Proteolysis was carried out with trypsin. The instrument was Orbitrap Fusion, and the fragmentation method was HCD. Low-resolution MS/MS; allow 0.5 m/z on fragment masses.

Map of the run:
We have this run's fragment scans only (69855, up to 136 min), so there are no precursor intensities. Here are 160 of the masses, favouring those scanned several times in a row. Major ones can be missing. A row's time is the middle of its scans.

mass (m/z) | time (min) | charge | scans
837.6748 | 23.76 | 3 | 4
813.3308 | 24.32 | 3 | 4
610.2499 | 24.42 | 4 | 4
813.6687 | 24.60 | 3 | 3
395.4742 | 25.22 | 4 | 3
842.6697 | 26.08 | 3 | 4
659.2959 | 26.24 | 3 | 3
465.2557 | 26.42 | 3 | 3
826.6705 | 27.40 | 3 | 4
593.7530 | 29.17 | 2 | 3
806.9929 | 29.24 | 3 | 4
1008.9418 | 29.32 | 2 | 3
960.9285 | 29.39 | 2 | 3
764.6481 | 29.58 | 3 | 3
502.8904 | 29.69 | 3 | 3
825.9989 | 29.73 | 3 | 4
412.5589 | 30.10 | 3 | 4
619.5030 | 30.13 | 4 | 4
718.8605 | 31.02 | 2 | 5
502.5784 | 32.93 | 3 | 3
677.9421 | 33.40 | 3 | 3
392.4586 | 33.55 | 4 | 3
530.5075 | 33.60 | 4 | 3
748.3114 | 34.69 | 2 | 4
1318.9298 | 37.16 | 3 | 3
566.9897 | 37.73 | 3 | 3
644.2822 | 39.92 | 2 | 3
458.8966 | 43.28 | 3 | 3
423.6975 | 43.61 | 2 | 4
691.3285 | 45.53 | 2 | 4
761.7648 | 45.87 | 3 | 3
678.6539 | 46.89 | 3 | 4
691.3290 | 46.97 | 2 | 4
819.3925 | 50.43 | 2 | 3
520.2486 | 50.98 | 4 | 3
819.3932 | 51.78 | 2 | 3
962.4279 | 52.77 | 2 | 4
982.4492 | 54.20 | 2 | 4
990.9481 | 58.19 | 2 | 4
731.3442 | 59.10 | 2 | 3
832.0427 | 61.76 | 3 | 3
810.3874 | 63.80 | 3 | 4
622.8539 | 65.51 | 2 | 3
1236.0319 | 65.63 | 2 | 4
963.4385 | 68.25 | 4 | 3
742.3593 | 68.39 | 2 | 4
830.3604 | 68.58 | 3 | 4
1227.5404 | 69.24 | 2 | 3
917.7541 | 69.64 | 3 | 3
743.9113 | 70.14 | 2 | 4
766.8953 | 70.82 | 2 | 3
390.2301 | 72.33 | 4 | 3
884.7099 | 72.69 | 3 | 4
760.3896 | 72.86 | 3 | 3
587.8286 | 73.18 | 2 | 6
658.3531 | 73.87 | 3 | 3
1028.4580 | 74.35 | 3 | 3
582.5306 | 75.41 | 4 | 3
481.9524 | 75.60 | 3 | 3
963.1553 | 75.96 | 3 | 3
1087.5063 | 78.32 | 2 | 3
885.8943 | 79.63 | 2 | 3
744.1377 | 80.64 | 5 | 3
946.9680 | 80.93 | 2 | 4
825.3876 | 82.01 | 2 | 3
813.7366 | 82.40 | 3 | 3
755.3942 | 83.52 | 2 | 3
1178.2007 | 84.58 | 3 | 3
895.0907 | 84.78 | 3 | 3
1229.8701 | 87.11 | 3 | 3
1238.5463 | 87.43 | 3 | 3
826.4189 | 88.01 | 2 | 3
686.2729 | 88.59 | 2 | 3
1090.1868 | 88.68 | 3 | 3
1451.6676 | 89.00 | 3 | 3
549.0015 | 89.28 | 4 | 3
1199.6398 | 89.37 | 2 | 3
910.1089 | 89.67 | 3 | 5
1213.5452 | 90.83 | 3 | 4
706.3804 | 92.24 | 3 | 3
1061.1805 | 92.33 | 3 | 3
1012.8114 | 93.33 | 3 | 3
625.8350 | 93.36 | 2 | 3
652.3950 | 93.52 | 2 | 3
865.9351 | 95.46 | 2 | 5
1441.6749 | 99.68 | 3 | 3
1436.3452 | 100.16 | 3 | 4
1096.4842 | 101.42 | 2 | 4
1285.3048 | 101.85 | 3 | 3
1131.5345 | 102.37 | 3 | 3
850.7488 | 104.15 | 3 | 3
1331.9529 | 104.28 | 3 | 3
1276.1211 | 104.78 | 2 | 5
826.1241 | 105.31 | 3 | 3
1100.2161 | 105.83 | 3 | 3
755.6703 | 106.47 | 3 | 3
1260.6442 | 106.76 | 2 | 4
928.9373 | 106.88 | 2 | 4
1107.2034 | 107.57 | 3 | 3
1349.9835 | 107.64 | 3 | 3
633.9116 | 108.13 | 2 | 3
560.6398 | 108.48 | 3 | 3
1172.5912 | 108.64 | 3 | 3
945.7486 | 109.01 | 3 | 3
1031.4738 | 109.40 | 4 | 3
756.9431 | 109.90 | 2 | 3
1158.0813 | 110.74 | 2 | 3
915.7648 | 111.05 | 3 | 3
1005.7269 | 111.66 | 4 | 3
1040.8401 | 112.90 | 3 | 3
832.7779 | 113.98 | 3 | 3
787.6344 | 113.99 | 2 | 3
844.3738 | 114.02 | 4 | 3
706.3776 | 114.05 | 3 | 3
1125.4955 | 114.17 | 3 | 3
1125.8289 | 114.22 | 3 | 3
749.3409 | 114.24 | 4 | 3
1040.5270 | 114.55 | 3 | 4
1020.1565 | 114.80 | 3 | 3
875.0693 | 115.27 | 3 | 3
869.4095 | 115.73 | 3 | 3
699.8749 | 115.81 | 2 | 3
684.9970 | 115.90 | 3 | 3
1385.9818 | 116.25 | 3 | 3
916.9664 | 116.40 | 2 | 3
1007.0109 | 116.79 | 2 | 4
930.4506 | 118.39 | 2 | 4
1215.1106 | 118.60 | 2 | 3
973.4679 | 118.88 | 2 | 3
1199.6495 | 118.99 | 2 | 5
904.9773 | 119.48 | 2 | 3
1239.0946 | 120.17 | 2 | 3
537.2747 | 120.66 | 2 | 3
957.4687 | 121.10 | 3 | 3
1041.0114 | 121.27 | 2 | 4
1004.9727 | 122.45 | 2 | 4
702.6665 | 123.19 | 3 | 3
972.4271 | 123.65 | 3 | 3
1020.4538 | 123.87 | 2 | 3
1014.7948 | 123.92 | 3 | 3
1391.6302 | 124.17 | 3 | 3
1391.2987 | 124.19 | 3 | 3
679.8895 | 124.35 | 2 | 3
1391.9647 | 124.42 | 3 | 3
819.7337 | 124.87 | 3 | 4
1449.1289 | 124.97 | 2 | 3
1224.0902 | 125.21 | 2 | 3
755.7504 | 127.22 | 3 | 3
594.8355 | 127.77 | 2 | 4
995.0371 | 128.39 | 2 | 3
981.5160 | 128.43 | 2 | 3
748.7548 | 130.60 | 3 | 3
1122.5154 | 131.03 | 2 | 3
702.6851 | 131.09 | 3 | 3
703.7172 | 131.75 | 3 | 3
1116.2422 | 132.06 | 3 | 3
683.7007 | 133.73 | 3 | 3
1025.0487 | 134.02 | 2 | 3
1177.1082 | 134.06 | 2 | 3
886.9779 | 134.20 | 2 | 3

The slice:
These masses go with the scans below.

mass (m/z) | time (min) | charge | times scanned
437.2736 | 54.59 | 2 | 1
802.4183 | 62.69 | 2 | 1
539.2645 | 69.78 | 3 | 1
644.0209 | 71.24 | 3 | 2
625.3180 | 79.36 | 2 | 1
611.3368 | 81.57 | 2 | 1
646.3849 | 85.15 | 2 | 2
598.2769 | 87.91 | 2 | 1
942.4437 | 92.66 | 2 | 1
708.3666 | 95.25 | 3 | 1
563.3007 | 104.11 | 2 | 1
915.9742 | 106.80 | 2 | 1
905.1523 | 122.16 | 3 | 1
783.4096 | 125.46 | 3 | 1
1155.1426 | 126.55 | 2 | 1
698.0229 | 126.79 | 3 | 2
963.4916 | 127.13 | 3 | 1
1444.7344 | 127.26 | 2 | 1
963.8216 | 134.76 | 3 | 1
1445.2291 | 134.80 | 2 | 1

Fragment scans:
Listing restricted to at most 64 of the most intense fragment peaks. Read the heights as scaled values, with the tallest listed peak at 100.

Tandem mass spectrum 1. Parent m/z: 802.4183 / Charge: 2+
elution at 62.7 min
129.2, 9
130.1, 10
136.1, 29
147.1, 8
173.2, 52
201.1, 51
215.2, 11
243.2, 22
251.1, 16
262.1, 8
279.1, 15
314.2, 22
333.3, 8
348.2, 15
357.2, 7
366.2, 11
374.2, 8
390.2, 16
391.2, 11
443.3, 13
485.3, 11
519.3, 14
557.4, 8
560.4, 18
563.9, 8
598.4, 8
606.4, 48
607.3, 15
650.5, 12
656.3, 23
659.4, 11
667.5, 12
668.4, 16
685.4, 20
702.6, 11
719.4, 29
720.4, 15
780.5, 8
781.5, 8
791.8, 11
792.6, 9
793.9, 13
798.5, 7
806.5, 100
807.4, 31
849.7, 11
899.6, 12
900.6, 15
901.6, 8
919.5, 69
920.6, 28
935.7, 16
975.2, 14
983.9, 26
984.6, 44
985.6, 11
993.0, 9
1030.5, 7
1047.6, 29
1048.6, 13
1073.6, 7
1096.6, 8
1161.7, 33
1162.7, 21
First choice: TVLENQLSISEGASR
Estimated probability: 99%
What each peak is:
  173.2 a2
  201.1 b2
  262.1 y2
  314.2 b3
  333.3 y3
  390.2 y4
  443.3 b4
  519.3 y5
  557.4 b5
  606.4 y6
  607.3 y6 M+1
  668.4 b6-NH3
  685.4 b6
  702.6 y13++
  719.4 y7
  720.4 y7 M+1
  780.5 b7-H2O
  781.5 b7-NH3
  798.5 b7
  806.5 y8
  807.4 y8 M+1
  919.5 y9
  920.6 y9 M+1
  1030.5 y10-NH3
  1047.6 y10
  1048.6 y10 M+1
  1161.7 y11
  1162.7 y11 M+1

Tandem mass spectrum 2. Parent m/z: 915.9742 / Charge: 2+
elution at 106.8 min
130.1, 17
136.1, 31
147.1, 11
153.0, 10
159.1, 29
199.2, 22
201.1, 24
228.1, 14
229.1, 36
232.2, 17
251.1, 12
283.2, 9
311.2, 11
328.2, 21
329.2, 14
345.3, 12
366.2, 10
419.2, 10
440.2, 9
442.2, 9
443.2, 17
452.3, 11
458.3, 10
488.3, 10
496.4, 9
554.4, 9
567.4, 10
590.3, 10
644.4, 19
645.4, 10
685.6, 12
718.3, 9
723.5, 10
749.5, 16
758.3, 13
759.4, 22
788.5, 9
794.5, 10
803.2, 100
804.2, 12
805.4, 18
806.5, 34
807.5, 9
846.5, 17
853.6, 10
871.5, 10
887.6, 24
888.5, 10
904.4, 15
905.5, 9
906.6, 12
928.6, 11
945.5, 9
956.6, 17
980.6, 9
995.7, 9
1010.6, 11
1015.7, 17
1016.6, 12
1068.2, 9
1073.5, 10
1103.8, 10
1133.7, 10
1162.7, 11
First choice: LIPMVDFQQDGELLGR
Estimated probability: 99%
What each peak is:
  199.2 a2
  232.2 y2
  328.2 y3-NH3
  345.3 y3
  440.2 y4-H2O
  458.3 y4
  554.4 b5
  644.4 y6
  645.4 y6 M+1
  759.4 y7
  788.5 a7
  803.2 y14++
  887.6 y8
  888.5 y8 M+1
  1015.7 y9
  1016.6 y9 M+1
  1162.7 y10

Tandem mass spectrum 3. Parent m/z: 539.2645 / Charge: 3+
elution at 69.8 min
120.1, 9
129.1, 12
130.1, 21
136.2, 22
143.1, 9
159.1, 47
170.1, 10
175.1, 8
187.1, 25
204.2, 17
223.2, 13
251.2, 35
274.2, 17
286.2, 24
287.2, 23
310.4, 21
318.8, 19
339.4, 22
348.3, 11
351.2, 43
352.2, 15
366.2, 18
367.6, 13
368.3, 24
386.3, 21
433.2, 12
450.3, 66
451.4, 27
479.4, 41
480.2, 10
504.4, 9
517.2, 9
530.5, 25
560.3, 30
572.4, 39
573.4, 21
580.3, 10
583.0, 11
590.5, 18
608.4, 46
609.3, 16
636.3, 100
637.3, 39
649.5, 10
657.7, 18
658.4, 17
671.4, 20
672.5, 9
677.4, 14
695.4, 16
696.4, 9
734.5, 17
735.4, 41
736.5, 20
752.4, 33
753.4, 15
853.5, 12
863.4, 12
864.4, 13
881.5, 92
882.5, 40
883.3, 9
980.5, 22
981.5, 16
First choice: HLDLESGEVWVM[Oxidation]GK
Estimated probability: 98%
What each peak is:
  130.1 y1-NH3
  159.1 W immonium
  204.2 y2
  223.2 a2
  251.2 b2
  318.8 y5++
  351.2 y3
  352.2 y3 M+1
  366.2 b3
  450.3 y4
  451.4 y4 M+1
  479.4 b4
  480.2 b4 M+1
  580.3 a5
  608.4 b5
  609.3 b5 M+1
  636.3 y5
  637.3 y5 M+1
  677.4 b6-H2O
  695.4 b6
  696.4 b6 M+1
  735.4 y6
  736.5 y6 M+1
  752.4 b7
  753.4 b7 M+1
  863.4 b8-H2O
  864.4 y7
  881.5 b8
  882.5 b8 M+1
  980.5 b9
  981.5 b9 M+1

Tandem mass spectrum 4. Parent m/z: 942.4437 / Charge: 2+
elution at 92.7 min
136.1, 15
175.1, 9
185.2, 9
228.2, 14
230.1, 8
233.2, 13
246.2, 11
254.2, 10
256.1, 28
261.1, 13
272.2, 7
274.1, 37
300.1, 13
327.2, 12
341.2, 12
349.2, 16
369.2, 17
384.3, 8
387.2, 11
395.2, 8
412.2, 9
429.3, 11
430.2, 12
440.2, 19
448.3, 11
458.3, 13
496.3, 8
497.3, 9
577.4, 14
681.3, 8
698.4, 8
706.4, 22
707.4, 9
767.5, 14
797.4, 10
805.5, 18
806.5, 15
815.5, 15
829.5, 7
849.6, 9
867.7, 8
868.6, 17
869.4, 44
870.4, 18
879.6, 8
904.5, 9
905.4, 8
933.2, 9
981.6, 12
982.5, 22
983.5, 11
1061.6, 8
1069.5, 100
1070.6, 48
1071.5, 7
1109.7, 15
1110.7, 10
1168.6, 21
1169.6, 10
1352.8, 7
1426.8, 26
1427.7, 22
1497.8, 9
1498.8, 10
First choice: DGTLAGSNVSLYEEVCAR
Estimated probability: 90%
What each peak is:
  136.1 Y immonium
  175.1 y1
  228.2 y2-H2O
  246.2 a3 or y2
  256.1 b3-H2O
  274.1 b3
  349.2 y3
  369.2 b4-H2O
  387.2 b4
  430.2 a5 or y4-H2O
  440.2 b5-H2O
  448.3 y4
  458.3 b5
  497.3 b6-H2O
  577.4 y5
  698.4 b8-H2O
  706.4 y6
  707.4 y6 M+1
  797.4 b9-H2O
  815.5 b9
  869.4 y7
  870.4 y7 M+1
  982.5 y8
  983.5 y8 M+1
  1069.5 y9
  1070.6 y9 M+1
  1168.6 y10
  1169.6 y10 M+1
  1352.8 y12-NH3
  1426.8 y13
  1427.7 y13 M+1
  1497.8 y14
  1498.8 y14 M+1

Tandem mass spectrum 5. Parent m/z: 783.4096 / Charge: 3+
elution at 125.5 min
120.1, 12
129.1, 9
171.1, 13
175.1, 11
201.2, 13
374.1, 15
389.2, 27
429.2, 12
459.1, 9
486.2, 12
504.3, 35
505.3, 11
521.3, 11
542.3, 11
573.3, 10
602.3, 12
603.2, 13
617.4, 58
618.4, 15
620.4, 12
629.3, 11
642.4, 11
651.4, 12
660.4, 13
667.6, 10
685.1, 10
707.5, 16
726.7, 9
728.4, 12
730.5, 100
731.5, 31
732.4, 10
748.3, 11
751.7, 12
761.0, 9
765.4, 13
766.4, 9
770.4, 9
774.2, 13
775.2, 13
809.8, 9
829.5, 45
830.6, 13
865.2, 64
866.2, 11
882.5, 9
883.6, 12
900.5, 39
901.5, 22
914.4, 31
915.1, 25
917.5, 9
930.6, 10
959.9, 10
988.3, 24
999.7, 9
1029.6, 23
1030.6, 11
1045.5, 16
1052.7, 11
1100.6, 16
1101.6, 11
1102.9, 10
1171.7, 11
First choice: GSNDFVTNVDKAAEAVIIDTIR
Estimated probability: 99%
What each peak is:
  120.1 F immonium
  175.1 y1
  374.1 b4
  389.2 y3
  504.3 y4
  505.3 y4 M+1
  521.3 b5
  602.3 b6-H2O
  603.2 b6-NH3
  617.4 y5
  618.4 y5 M+1
  620.4 b6
  651.4 b13-H2O++
  660.4 b13++
  730.5 y6
  731.5 y6 M+1
  809.8 b16++
  829.5 y7
  830.6 y7 M+1
  865.2 y16++
  882.5 y8-H2O
  900.5 y8
  901.5 y8 M+1
  914.4 y17++
  988.3 y18++
  1029.6 y9
  1030.6 y9 M+1
  1045.5 y19++
  1100.6 y10
  1101.6 y10 M+1
  1102.9 y20++
  1171.7 y11

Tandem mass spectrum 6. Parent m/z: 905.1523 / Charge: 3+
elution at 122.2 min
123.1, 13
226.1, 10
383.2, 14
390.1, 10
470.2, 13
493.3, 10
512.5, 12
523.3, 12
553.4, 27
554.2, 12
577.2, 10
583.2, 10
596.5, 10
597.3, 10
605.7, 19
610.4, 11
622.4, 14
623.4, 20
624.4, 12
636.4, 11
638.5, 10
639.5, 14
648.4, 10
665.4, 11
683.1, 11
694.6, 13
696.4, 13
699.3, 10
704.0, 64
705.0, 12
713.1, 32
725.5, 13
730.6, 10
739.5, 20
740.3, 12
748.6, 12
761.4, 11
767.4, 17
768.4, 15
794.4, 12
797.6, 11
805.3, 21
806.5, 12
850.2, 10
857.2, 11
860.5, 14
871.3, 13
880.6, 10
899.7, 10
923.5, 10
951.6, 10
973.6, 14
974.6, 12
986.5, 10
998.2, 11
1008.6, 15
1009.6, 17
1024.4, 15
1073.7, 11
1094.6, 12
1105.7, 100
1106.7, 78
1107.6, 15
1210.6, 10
First choice: LEHIEATETEGITALPGAIALLSHLN
Estimated probability: 99%
What each peak is:
  383.2 y3
  470.2 y4
  493.3 b4
  553.4 y11++
  583.2 y5
  622.4 b5
  665.4 a6
  696.4 y6
  704.0 b13-H2O++
  713.1 b13++
  739.5 b14-H2O++
  748.6 b14++
  767.4 y7
  794.4 b7
  880.6 y8
  923.5 b8
  951.6 y9
  1008.6 y10
  1009.6 b20++
  1024.4 b9
  1105.7 y11
  1106.7 y11 M+1
  1210.6 b11

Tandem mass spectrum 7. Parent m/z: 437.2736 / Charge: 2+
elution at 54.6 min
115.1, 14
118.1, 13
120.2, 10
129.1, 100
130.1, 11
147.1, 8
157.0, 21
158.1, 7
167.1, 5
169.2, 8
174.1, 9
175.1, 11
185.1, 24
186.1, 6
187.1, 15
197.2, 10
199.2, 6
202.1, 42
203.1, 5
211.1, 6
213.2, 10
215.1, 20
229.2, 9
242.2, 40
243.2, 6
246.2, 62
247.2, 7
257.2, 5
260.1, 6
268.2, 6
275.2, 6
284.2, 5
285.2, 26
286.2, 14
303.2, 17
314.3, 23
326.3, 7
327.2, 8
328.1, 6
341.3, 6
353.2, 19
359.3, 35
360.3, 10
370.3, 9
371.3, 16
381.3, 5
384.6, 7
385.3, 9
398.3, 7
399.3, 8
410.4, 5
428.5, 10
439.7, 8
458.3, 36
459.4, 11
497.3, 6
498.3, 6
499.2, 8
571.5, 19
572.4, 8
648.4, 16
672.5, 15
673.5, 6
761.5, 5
First choice: SNTIVLKV
Estimated probability: 99%
What each peak is:
  118.1 y1
  174.1 a2
  185.1 b2-NH3
  202.1 b2
  229.2 y2-NH3
  246.2 y2
  275.2 a3
  285.2 b3-H2O
  303.2 b3
  341.3 y3-H2O
  359.3 y3
  360.3 y3 M+1
  398.3 b4-H2O
  399.3 b4-NH3
  428.5 precursor-H2O++
  458.3 y4
  459.4 y4 M+1
  497.3 b5-H2O
  498.3 b5-NH3
  571.5 y5
  572.4 y5 M+1
  672.5 y6
  673.5 y6 M+1

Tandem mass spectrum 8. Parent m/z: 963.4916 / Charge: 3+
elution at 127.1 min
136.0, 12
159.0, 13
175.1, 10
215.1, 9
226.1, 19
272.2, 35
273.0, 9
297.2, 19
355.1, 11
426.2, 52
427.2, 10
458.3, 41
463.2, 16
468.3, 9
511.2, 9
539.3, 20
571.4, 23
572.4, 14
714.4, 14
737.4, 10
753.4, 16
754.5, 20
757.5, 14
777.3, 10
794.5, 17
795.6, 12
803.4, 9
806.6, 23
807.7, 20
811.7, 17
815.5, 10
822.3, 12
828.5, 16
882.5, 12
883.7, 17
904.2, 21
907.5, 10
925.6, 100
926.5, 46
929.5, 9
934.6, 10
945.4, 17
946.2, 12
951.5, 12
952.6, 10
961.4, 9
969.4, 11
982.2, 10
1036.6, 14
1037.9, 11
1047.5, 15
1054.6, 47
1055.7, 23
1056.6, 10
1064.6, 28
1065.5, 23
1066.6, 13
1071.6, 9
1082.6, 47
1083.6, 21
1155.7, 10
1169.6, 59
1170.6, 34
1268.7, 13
First choice: NGVTLNDGPTLPAGAELVDEPAWLWPR
Estimated probability: 99%
What each peak is:
  159.0 W immonium
  175.1 y1
  272.2 y2
  355.1 b4-NH3
  458.3 y3
  468.3 b5-NH3
  571.4 y4
  714.4 b7
  753.4 b8-H2O
  754.5 b16++
  757.5 y5
  828.5 y6
  904.2 y16++
  907.5 y7-H2O
  925.6 y7
  926.5 y7 M+1
  951.5 b10-H2O or y17-H2O++
  969.4 b10
  1054.6 y8
  1055.7 y8 M+1
  1064.6 b11-H2O
  1082.6 b11
  1083.6 b11 M+1
  1169.6 y9
  1170.6 y9 M+1
  1268.7 y10

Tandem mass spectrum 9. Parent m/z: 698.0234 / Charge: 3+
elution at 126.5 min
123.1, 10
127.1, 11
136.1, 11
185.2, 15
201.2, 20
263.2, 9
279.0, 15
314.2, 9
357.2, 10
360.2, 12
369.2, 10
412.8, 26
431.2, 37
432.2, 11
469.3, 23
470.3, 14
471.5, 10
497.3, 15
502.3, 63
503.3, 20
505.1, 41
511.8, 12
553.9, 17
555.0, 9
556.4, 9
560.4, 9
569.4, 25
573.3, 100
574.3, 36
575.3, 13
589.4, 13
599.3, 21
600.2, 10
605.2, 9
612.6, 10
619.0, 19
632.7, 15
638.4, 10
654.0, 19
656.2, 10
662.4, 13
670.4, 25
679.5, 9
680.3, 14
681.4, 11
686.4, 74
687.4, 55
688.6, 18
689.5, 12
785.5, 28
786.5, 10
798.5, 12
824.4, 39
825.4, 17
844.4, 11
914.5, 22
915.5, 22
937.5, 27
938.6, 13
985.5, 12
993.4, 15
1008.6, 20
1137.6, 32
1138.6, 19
First choice: no confident match

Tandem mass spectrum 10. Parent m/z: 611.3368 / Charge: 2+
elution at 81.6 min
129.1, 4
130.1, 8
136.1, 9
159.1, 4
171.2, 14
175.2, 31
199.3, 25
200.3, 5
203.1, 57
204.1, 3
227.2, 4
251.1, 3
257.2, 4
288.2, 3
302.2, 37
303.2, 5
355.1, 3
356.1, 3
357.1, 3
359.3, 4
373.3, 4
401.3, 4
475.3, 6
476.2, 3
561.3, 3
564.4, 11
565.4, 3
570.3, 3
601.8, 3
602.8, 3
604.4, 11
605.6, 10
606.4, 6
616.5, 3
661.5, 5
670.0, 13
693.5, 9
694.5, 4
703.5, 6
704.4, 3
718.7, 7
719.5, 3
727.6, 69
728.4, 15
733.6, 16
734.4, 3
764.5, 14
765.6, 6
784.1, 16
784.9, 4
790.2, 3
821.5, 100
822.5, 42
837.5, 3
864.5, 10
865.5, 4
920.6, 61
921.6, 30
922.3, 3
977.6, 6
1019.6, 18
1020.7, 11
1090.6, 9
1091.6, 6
First choice: MAVVGAEYILR
Estimated probability: 99%
What each peak is:
  136.1 Y immonium
  175.2 y1 or a2
  203.1 b2
  288.2 y2
  302.2 b3
  373.3 a4
  564.4 y4
  565.4 y4 M+1
  693.5 y5
  694.5 y5 M+1
  764.5 y6
  765.6 y6 M+1
  821.5 y7
  822.5 y7 M+1
  920.6 y8
  921.6 y8 M+1
  1019.6 y9
  1020.7 y9 M+1
  1090.6 y10
  1091.6 y10 M+1

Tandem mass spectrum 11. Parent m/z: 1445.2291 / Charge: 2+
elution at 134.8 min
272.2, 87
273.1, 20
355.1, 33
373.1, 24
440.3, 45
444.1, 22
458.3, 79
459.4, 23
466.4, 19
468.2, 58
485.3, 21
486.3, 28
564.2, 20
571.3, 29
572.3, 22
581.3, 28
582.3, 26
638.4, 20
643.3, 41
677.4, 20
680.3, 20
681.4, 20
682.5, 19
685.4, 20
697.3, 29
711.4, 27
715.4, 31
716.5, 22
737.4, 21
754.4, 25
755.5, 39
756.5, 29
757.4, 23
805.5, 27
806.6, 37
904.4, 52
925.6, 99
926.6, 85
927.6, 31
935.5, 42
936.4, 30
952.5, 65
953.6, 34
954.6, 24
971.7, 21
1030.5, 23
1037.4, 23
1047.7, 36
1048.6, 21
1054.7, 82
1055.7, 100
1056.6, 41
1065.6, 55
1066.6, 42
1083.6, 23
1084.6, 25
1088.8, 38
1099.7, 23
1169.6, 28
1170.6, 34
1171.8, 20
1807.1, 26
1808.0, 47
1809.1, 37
Relative to scan 8, this peptide measures about 0.99 Da heavier. Recurring here: scan 8's y3, y4, y7, y8, y9 and y16++.
First choice: N[Deamidated]GVTLNDGPTLPAGAELVDEPAWLWPR
Estimated probability: 90%
What each peak is:
  272.2 b3 or y2
  373.1 b4
  440.3 y3-H2O
  458.3 y3
  459.4 y3 M+1
  468.2 b5-H2O
  486.3 b5
  571.3 y4
  697.3 b7-H2O
  715.4 b7
  754.4 b8-H2O
  755.5 b8-NH3
  904.4 y16++
  925.6 y7
  952.5 b10-H2O
  953.6 b10-H2O M+1
  1054.7 y8
  1065.6 b11-H2O
  1066.6 b11-H2O M+1
  1083.6 b11
  1169.6 y9
  1807.1 y16

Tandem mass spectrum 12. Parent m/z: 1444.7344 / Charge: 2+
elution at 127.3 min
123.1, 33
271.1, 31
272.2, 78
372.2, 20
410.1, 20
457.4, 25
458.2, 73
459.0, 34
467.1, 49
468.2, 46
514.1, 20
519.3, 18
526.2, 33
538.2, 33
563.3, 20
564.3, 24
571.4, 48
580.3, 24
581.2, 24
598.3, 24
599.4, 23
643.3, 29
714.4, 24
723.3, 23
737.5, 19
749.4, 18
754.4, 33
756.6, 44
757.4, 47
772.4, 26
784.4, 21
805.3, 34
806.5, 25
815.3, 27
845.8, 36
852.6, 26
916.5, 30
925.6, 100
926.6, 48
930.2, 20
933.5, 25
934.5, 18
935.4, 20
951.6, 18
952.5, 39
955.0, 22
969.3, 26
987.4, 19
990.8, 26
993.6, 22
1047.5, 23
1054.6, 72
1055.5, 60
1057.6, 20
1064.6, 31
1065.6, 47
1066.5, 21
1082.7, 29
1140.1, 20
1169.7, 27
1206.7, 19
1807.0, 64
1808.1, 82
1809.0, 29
Same neutral mass as scan 8, in a different charge state and at about the same time. The peaks in common include scan 8's b11, y2, y3, y4, y5, y7, y8 and y9.
First choice: NGVTLNDGPTLPAGAELVDEPAWLWPR
Estimated probability: 99%
What each peak is:
  271.1 b3
  272.2 y2
  372.2 b4
  457.4 a5
  458.2 y3
  571.4 y4
  581.2 b6-H2O
  714.4 b7
  754.4 b8-NH3
  757.4 y5
  925.6 y7
  926.6 y7 M+1
  951.6 b10-H2O or y17-H2O++
  952.5 b10-NH3
  1054.6 y8
  1055.5 y8 M+1
  1064.6 b11-H2O
  1065.6 b11-NH3
  1066.5 b11-NH3 M+1
  1082.7 b11
  1169.7 y9
  1807.0 y16
  1808.1 y16 M+1

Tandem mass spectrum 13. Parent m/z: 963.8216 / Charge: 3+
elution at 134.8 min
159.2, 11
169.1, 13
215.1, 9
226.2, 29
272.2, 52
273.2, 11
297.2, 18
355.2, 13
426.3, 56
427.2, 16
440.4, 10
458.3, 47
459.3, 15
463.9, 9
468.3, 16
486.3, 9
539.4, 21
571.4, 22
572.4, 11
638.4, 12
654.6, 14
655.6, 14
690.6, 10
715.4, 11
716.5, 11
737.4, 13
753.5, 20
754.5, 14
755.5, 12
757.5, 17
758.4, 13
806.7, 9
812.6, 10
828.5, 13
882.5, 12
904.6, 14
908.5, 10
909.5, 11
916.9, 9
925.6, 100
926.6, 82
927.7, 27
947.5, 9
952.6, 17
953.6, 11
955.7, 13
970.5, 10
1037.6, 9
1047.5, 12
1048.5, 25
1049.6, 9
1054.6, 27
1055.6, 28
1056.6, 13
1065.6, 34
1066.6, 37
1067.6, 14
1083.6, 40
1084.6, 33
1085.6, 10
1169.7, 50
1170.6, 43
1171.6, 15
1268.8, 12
Same neutral mass as scan 11, at another charge and at about the same time. Shared peaks include scan 11's b5, b7, b11, y3, y4, y7, y8 and y9.
First choice: N[Deamidated]GVTLNDGPTLPAGAELVDEPAWLWPR
Estimated probability: 95%
What each peak is:
  159.2 W immonium
  272.2 y2 or b3
  355.2 b4-H2O
  458.3 y3
  459.3 y3 M+1
  468.3 b5-H2O
  486.3 b5
  571.4 y4
  572.4 y4 M+1
  690.6 b15++
  715.4 b7
  757.5 y5
  828.5 y6
  908.5 y7-NH3
  925.6 y7
  970.5 b10
  1037.6 y8-NH3
  1054.6 y8
  1055.6 a11
  1065.6 b11-H2O
  1066.6 b11-NH3 or b22++
  1083.6 b11
  1084.6 b11 M+1
  1169.7 y9
  1170.6 y9 M+1
  1268.8 y10

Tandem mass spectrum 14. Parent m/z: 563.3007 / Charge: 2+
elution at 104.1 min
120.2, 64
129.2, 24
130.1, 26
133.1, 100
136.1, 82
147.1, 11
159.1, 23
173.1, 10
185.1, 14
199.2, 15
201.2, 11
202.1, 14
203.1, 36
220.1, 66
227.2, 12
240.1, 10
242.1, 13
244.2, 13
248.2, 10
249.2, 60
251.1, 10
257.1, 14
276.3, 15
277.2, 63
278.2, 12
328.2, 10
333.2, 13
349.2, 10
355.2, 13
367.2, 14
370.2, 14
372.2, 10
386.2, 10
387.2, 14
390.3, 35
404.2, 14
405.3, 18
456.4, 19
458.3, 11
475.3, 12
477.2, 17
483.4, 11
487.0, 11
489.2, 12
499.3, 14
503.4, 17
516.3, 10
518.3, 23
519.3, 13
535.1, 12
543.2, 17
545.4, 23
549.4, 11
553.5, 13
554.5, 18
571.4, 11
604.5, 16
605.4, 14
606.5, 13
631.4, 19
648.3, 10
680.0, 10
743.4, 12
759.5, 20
First choice: YLLLQQFSN
Estimated probability: 99%
What each peak is:
  120.2 F immonium
  133.1 y1
  202.1 y2-H2O
  203.1 y2-NH3
  220.1 y2
  249.2 a2
  277.2 b2
  349.2 y3-H2O
  367.2 y3
  372.2 b3-H2O
  390.3 b3
  477.2 y4-H2O
  503.4 b4
  554.5 precursor-H2O++
  631.4 b5
  759.5 b6

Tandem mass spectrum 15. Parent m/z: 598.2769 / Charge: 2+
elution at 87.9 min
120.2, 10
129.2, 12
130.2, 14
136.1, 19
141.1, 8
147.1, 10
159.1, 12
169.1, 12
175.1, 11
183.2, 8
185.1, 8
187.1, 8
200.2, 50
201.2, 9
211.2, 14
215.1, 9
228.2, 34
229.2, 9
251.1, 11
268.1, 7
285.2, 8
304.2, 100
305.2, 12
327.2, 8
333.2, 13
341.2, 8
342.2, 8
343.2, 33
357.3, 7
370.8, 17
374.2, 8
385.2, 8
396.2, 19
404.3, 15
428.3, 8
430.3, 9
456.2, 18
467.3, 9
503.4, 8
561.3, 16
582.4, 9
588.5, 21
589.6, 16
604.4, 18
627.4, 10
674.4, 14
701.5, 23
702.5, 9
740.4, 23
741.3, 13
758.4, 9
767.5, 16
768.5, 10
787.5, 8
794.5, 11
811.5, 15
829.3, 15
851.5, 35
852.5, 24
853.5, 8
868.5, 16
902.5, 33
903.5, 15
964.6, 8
First choice: NLDLIM[+31.9898]GCER
Estimated probability: 20%
Alternatives: NLDLIMGC[+31.9898]ER (prob. 20%); something else (prob. 60%)
Localization is not certain.
What each peak is, taking the likeliest candidate:
  175.1 y1
  200.2 a2
  211.2 b2-NH3
  228.2 b2
  304.2 y2
  343.2 b3
  370.8 y6++
  428.3 a4
  456.2 b4
  627.4 y5
  740.4 y6
  741.3 y6 M+1
  853.5 y7

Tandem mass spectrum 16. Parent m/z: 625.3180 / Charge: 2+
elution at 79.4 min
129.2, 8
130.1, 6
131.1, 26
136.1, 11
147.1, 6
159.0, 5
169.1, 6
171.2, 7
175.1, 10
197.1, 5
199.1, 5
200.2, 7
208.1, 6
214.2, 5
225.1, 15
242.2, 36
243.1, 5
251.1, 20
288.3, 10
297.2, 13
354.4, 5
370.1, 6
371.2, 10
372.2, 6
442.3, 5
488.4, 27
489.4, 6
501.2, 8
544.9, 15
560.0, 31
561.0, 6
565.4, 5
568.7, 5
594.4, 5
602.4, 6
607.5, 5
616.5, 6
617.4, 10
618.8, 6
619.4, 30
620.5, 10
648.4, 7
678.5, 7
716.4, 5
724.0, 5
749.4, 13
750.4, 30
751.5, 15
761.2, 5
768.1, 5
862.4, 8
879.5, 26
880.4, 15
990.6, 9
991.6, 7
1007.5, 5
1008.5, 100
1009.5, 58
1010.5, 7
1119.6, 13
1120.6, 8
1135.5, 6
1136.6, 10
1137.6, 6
First choice: LQEEMMSILR
Estimated probability: 99%
What each peak is:
  175.1 y1
  214.2 a2
  225.1 b2-NH3
  242.2 b2
  288.3 y2
  354.4 b3-NH3
  371.2 b3
  488.4 y4
  489.4 y4 M+1
  560.0 y9-H2O++
  602.4 y5-NH3
  616.5 precursor-H2O++
  619.4 y5
  620.5 y5 M+1
  750.4 y6
  751.5 y6 M+1
  862.4 y7-NH3
  879.5 y7
  880.4 y7 M+1
  990.6 y8-H2O
  1008.5 y8
  1009.5 y8 M+1
  1119.6 y9-NH3
  1120.6 y9-NH3 M+1
  1136.6 y9
  1137.6 y9 M+1

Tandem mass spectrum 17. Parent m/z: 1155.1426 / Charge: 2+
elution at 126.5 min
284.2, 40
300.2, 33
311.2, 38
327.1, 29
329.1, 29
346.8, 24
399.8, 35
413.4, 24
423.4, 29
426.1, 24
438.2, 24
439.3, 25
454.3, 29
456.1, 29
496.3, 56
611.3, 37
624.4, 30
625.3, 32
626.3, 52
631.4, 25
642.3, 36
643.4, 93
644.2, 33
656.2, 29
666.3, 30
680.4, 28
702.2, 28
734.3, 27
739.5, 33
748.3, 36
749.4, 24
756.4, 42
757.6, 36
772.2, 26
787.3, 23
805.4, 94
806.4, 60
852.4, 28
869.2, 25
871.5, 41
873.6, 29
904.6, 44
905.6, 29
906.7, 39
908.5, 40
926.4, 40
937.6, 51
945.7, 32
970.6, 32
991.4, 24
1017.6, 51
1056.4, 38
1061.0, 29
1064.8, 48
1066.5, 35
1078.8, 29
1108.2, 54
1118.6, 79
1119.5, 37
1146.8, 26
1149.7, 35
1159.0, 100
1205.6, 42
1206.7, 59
First choice: KPDLIILDLGLPDGDGIEFIR
Estimated probability: 90%
What each peak is:
  454.3 b4
  680.4 b6
  734.3 y6
  873.6 b17++
  906.7 y8
  908.5 b8
  1078.8 b10
  1118.6 y10
  1119.5 y10 M+1

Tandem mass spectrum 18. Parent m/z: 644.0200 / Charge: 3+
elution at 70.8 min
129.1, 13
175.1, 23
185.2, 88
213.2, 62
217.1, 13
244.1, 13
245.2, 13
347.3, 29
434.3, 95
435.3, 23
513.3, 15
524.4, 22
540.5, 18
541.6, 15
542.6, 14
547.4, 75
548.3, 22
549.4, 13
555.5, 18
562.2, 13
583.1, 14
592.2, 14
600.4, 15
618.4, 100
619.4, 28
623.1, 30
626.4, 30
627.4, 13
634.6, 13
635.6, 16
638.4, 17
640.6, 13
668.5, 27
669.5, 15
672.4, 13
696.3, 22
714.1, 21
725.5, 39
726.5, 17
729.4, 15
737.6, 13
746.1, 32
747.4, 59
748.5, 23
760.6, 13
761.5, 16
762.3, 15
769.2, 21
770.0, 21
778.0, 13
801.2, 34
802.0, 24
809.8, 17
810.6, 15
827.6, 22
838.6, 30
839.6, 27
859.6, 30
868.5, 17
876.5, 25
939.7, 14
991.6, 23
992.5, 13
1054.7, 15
First choice: LVDKVIGITN[Deamidated]EEAISTAR
Estimated probability: 98%
What each peak is:
  175.1 y1
  185.2 a2
  213.2 b2
  347.3 y3
  434.3 y4
  435.3 y4 M+1
  547.4 y5
  548.3 y5 M+1
  555.5 b5
  600.4 y6-H2O
  618.4 y6
  619.4 y6 M+1
  668.5 b6
  669.5 b6 M+1
  725.5 b7
  726.5 b7 M+1
  747.4 y7
  748.5 y7 M+1
  810.6 a8
  838.6 b8
  859.6 y16++
  876.5 y8
  939.7 b9
  991.6 y9
  992.5 y9 M+1
  1054.7 b10

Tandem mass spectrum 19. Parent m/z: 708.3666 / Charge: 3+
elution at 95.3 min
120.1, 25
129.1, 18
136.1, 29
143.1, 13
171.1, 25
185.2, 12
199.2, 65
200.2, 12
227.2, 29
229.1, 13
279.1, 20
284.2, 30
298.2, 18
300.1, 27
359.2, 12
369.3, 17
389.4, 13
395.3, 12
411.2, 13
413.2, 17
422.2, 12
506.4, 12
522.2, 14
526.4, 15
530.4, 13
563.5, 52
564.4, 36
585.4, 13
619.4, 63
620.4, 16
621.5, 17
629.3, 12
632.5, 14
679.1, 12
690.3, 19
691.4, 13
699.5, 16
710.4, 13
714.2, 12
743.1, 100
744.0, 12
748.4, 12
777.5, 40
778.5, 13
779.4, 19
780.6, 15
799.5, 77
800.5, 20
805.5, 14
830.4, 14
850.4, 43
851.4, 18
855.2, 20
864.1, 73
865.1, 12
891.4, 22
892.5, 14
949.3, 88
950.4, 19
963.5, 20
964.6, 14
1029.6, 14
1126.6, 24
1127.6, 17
First choice: LLGLEIGADDYICKPYSPR
Estimated probability: 90%
What each peak is:
  136.1 Y immonium
  199.2 a2
  227.2 b2
  284.2 b3
  359.2 y3
  369.3 a4
  522.2 y4
  526.4 b5
  563.5 y9++
  619.4 y5
  620.4 y5 M+1
  621.5 y10++ or b6-H2O
  679.1 y11++
  743.1 y13++
  799.5 y14++
  850.4 y7
  851.4 y7 M+1
  864.1 y15++
  949.3 y17++
  963.5 y8
  964.6 y8 M+1
  1126.6 y9
  1127.6 y9 M+1

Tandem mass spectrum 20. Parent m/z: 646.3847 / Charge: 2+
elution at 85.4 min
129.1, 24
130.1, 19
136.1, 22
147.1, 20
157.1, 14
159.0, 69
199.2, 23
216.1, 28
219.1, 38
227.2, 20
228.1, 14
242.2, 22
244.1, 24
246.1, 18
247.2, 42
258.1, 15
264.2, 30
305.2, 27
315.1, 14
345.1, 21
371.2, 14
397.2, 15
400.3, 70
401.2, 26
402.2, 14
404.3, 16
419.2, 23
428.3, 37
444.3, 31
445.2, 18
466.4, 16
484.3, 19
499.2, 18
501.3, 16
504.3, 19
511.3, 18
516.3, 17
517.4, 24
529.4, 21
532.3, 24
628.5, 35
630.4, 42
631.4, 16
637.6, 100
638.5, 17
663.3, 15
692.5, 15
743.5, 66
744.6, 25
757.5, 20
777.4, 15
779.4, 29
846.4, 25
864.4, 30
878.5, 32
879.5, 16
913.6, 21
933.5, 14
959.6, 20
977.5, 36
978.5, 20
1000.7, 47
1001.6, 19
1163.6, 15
First choice: QYSGIIIIVSAK
Estimated probability: 99%
What each peak is:
  129.1 y1-H2O
  136.1 Y immonium
  147.1 y1
  264.2 a2
  305.2 y3
  404.3 y4
  419.2 b4-NH3
  517.4 y5
  532.3 b5-NH3
  630.4 y6
  631.4 y6 M+1
  637.6 precursor-H2O++
  743.5 y7
  744.6 y7 M+1
  757.5 b7-H2O
  913.6 y9
  1000.7 y10
  1001.6 y10 M+1
  1163.6 y11

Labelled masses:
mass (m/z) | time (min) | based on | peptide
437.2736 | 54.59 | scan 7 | SNTIVLKV
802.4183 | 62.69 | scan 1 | TVLENQLSISEGASR
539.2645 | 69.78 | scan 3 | HLDLESGEVWVM[Oxidation]GK
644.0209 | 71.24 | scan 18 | LVDKVIGITN[Deamidated]EEAISTAR
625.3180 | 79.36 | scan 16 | LQEEMMSILR
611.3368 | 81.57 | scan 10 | MAVVGAEYILR
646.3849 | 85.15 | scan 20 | QYSGIIIIVSAK
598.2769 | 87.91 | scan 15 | NLDLIM[+31.9898]GCER (only a guess)
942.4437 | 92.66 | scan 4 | DGTLAGSNVSLYEEVCAR
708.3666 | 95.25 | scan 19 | LLGLEIGADDYICKPYSPR
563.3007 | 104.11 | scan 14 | YLLLQQFSN
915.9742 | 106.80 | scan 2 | LIPMVDFQQDGELLGR
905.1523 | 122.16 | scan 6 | LEHIEATETEGITALPGAIALLSHLN
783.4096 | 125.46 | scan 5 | GSNDFVTNVDKAAEAVIIDTIR
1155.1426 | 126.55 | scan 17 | KPDLIILDLGLPDGDGIEFIR
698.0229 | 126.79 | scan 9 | unlabelled
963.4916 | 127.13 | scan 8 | NGVTLNDGPTLPAGAELVDEPAWLWPR
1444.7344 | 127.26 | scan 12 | NGVTLNDGPTLPAGAELVDEPAWLWPR
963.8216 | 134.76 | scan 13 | N[Deamidated]GVTLNDGPTLPAGAELVDEPAWLWPR
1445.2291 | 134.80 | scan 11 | N[Deamidated]GVTLNDGPTLPAGAELVDEPAWLWPR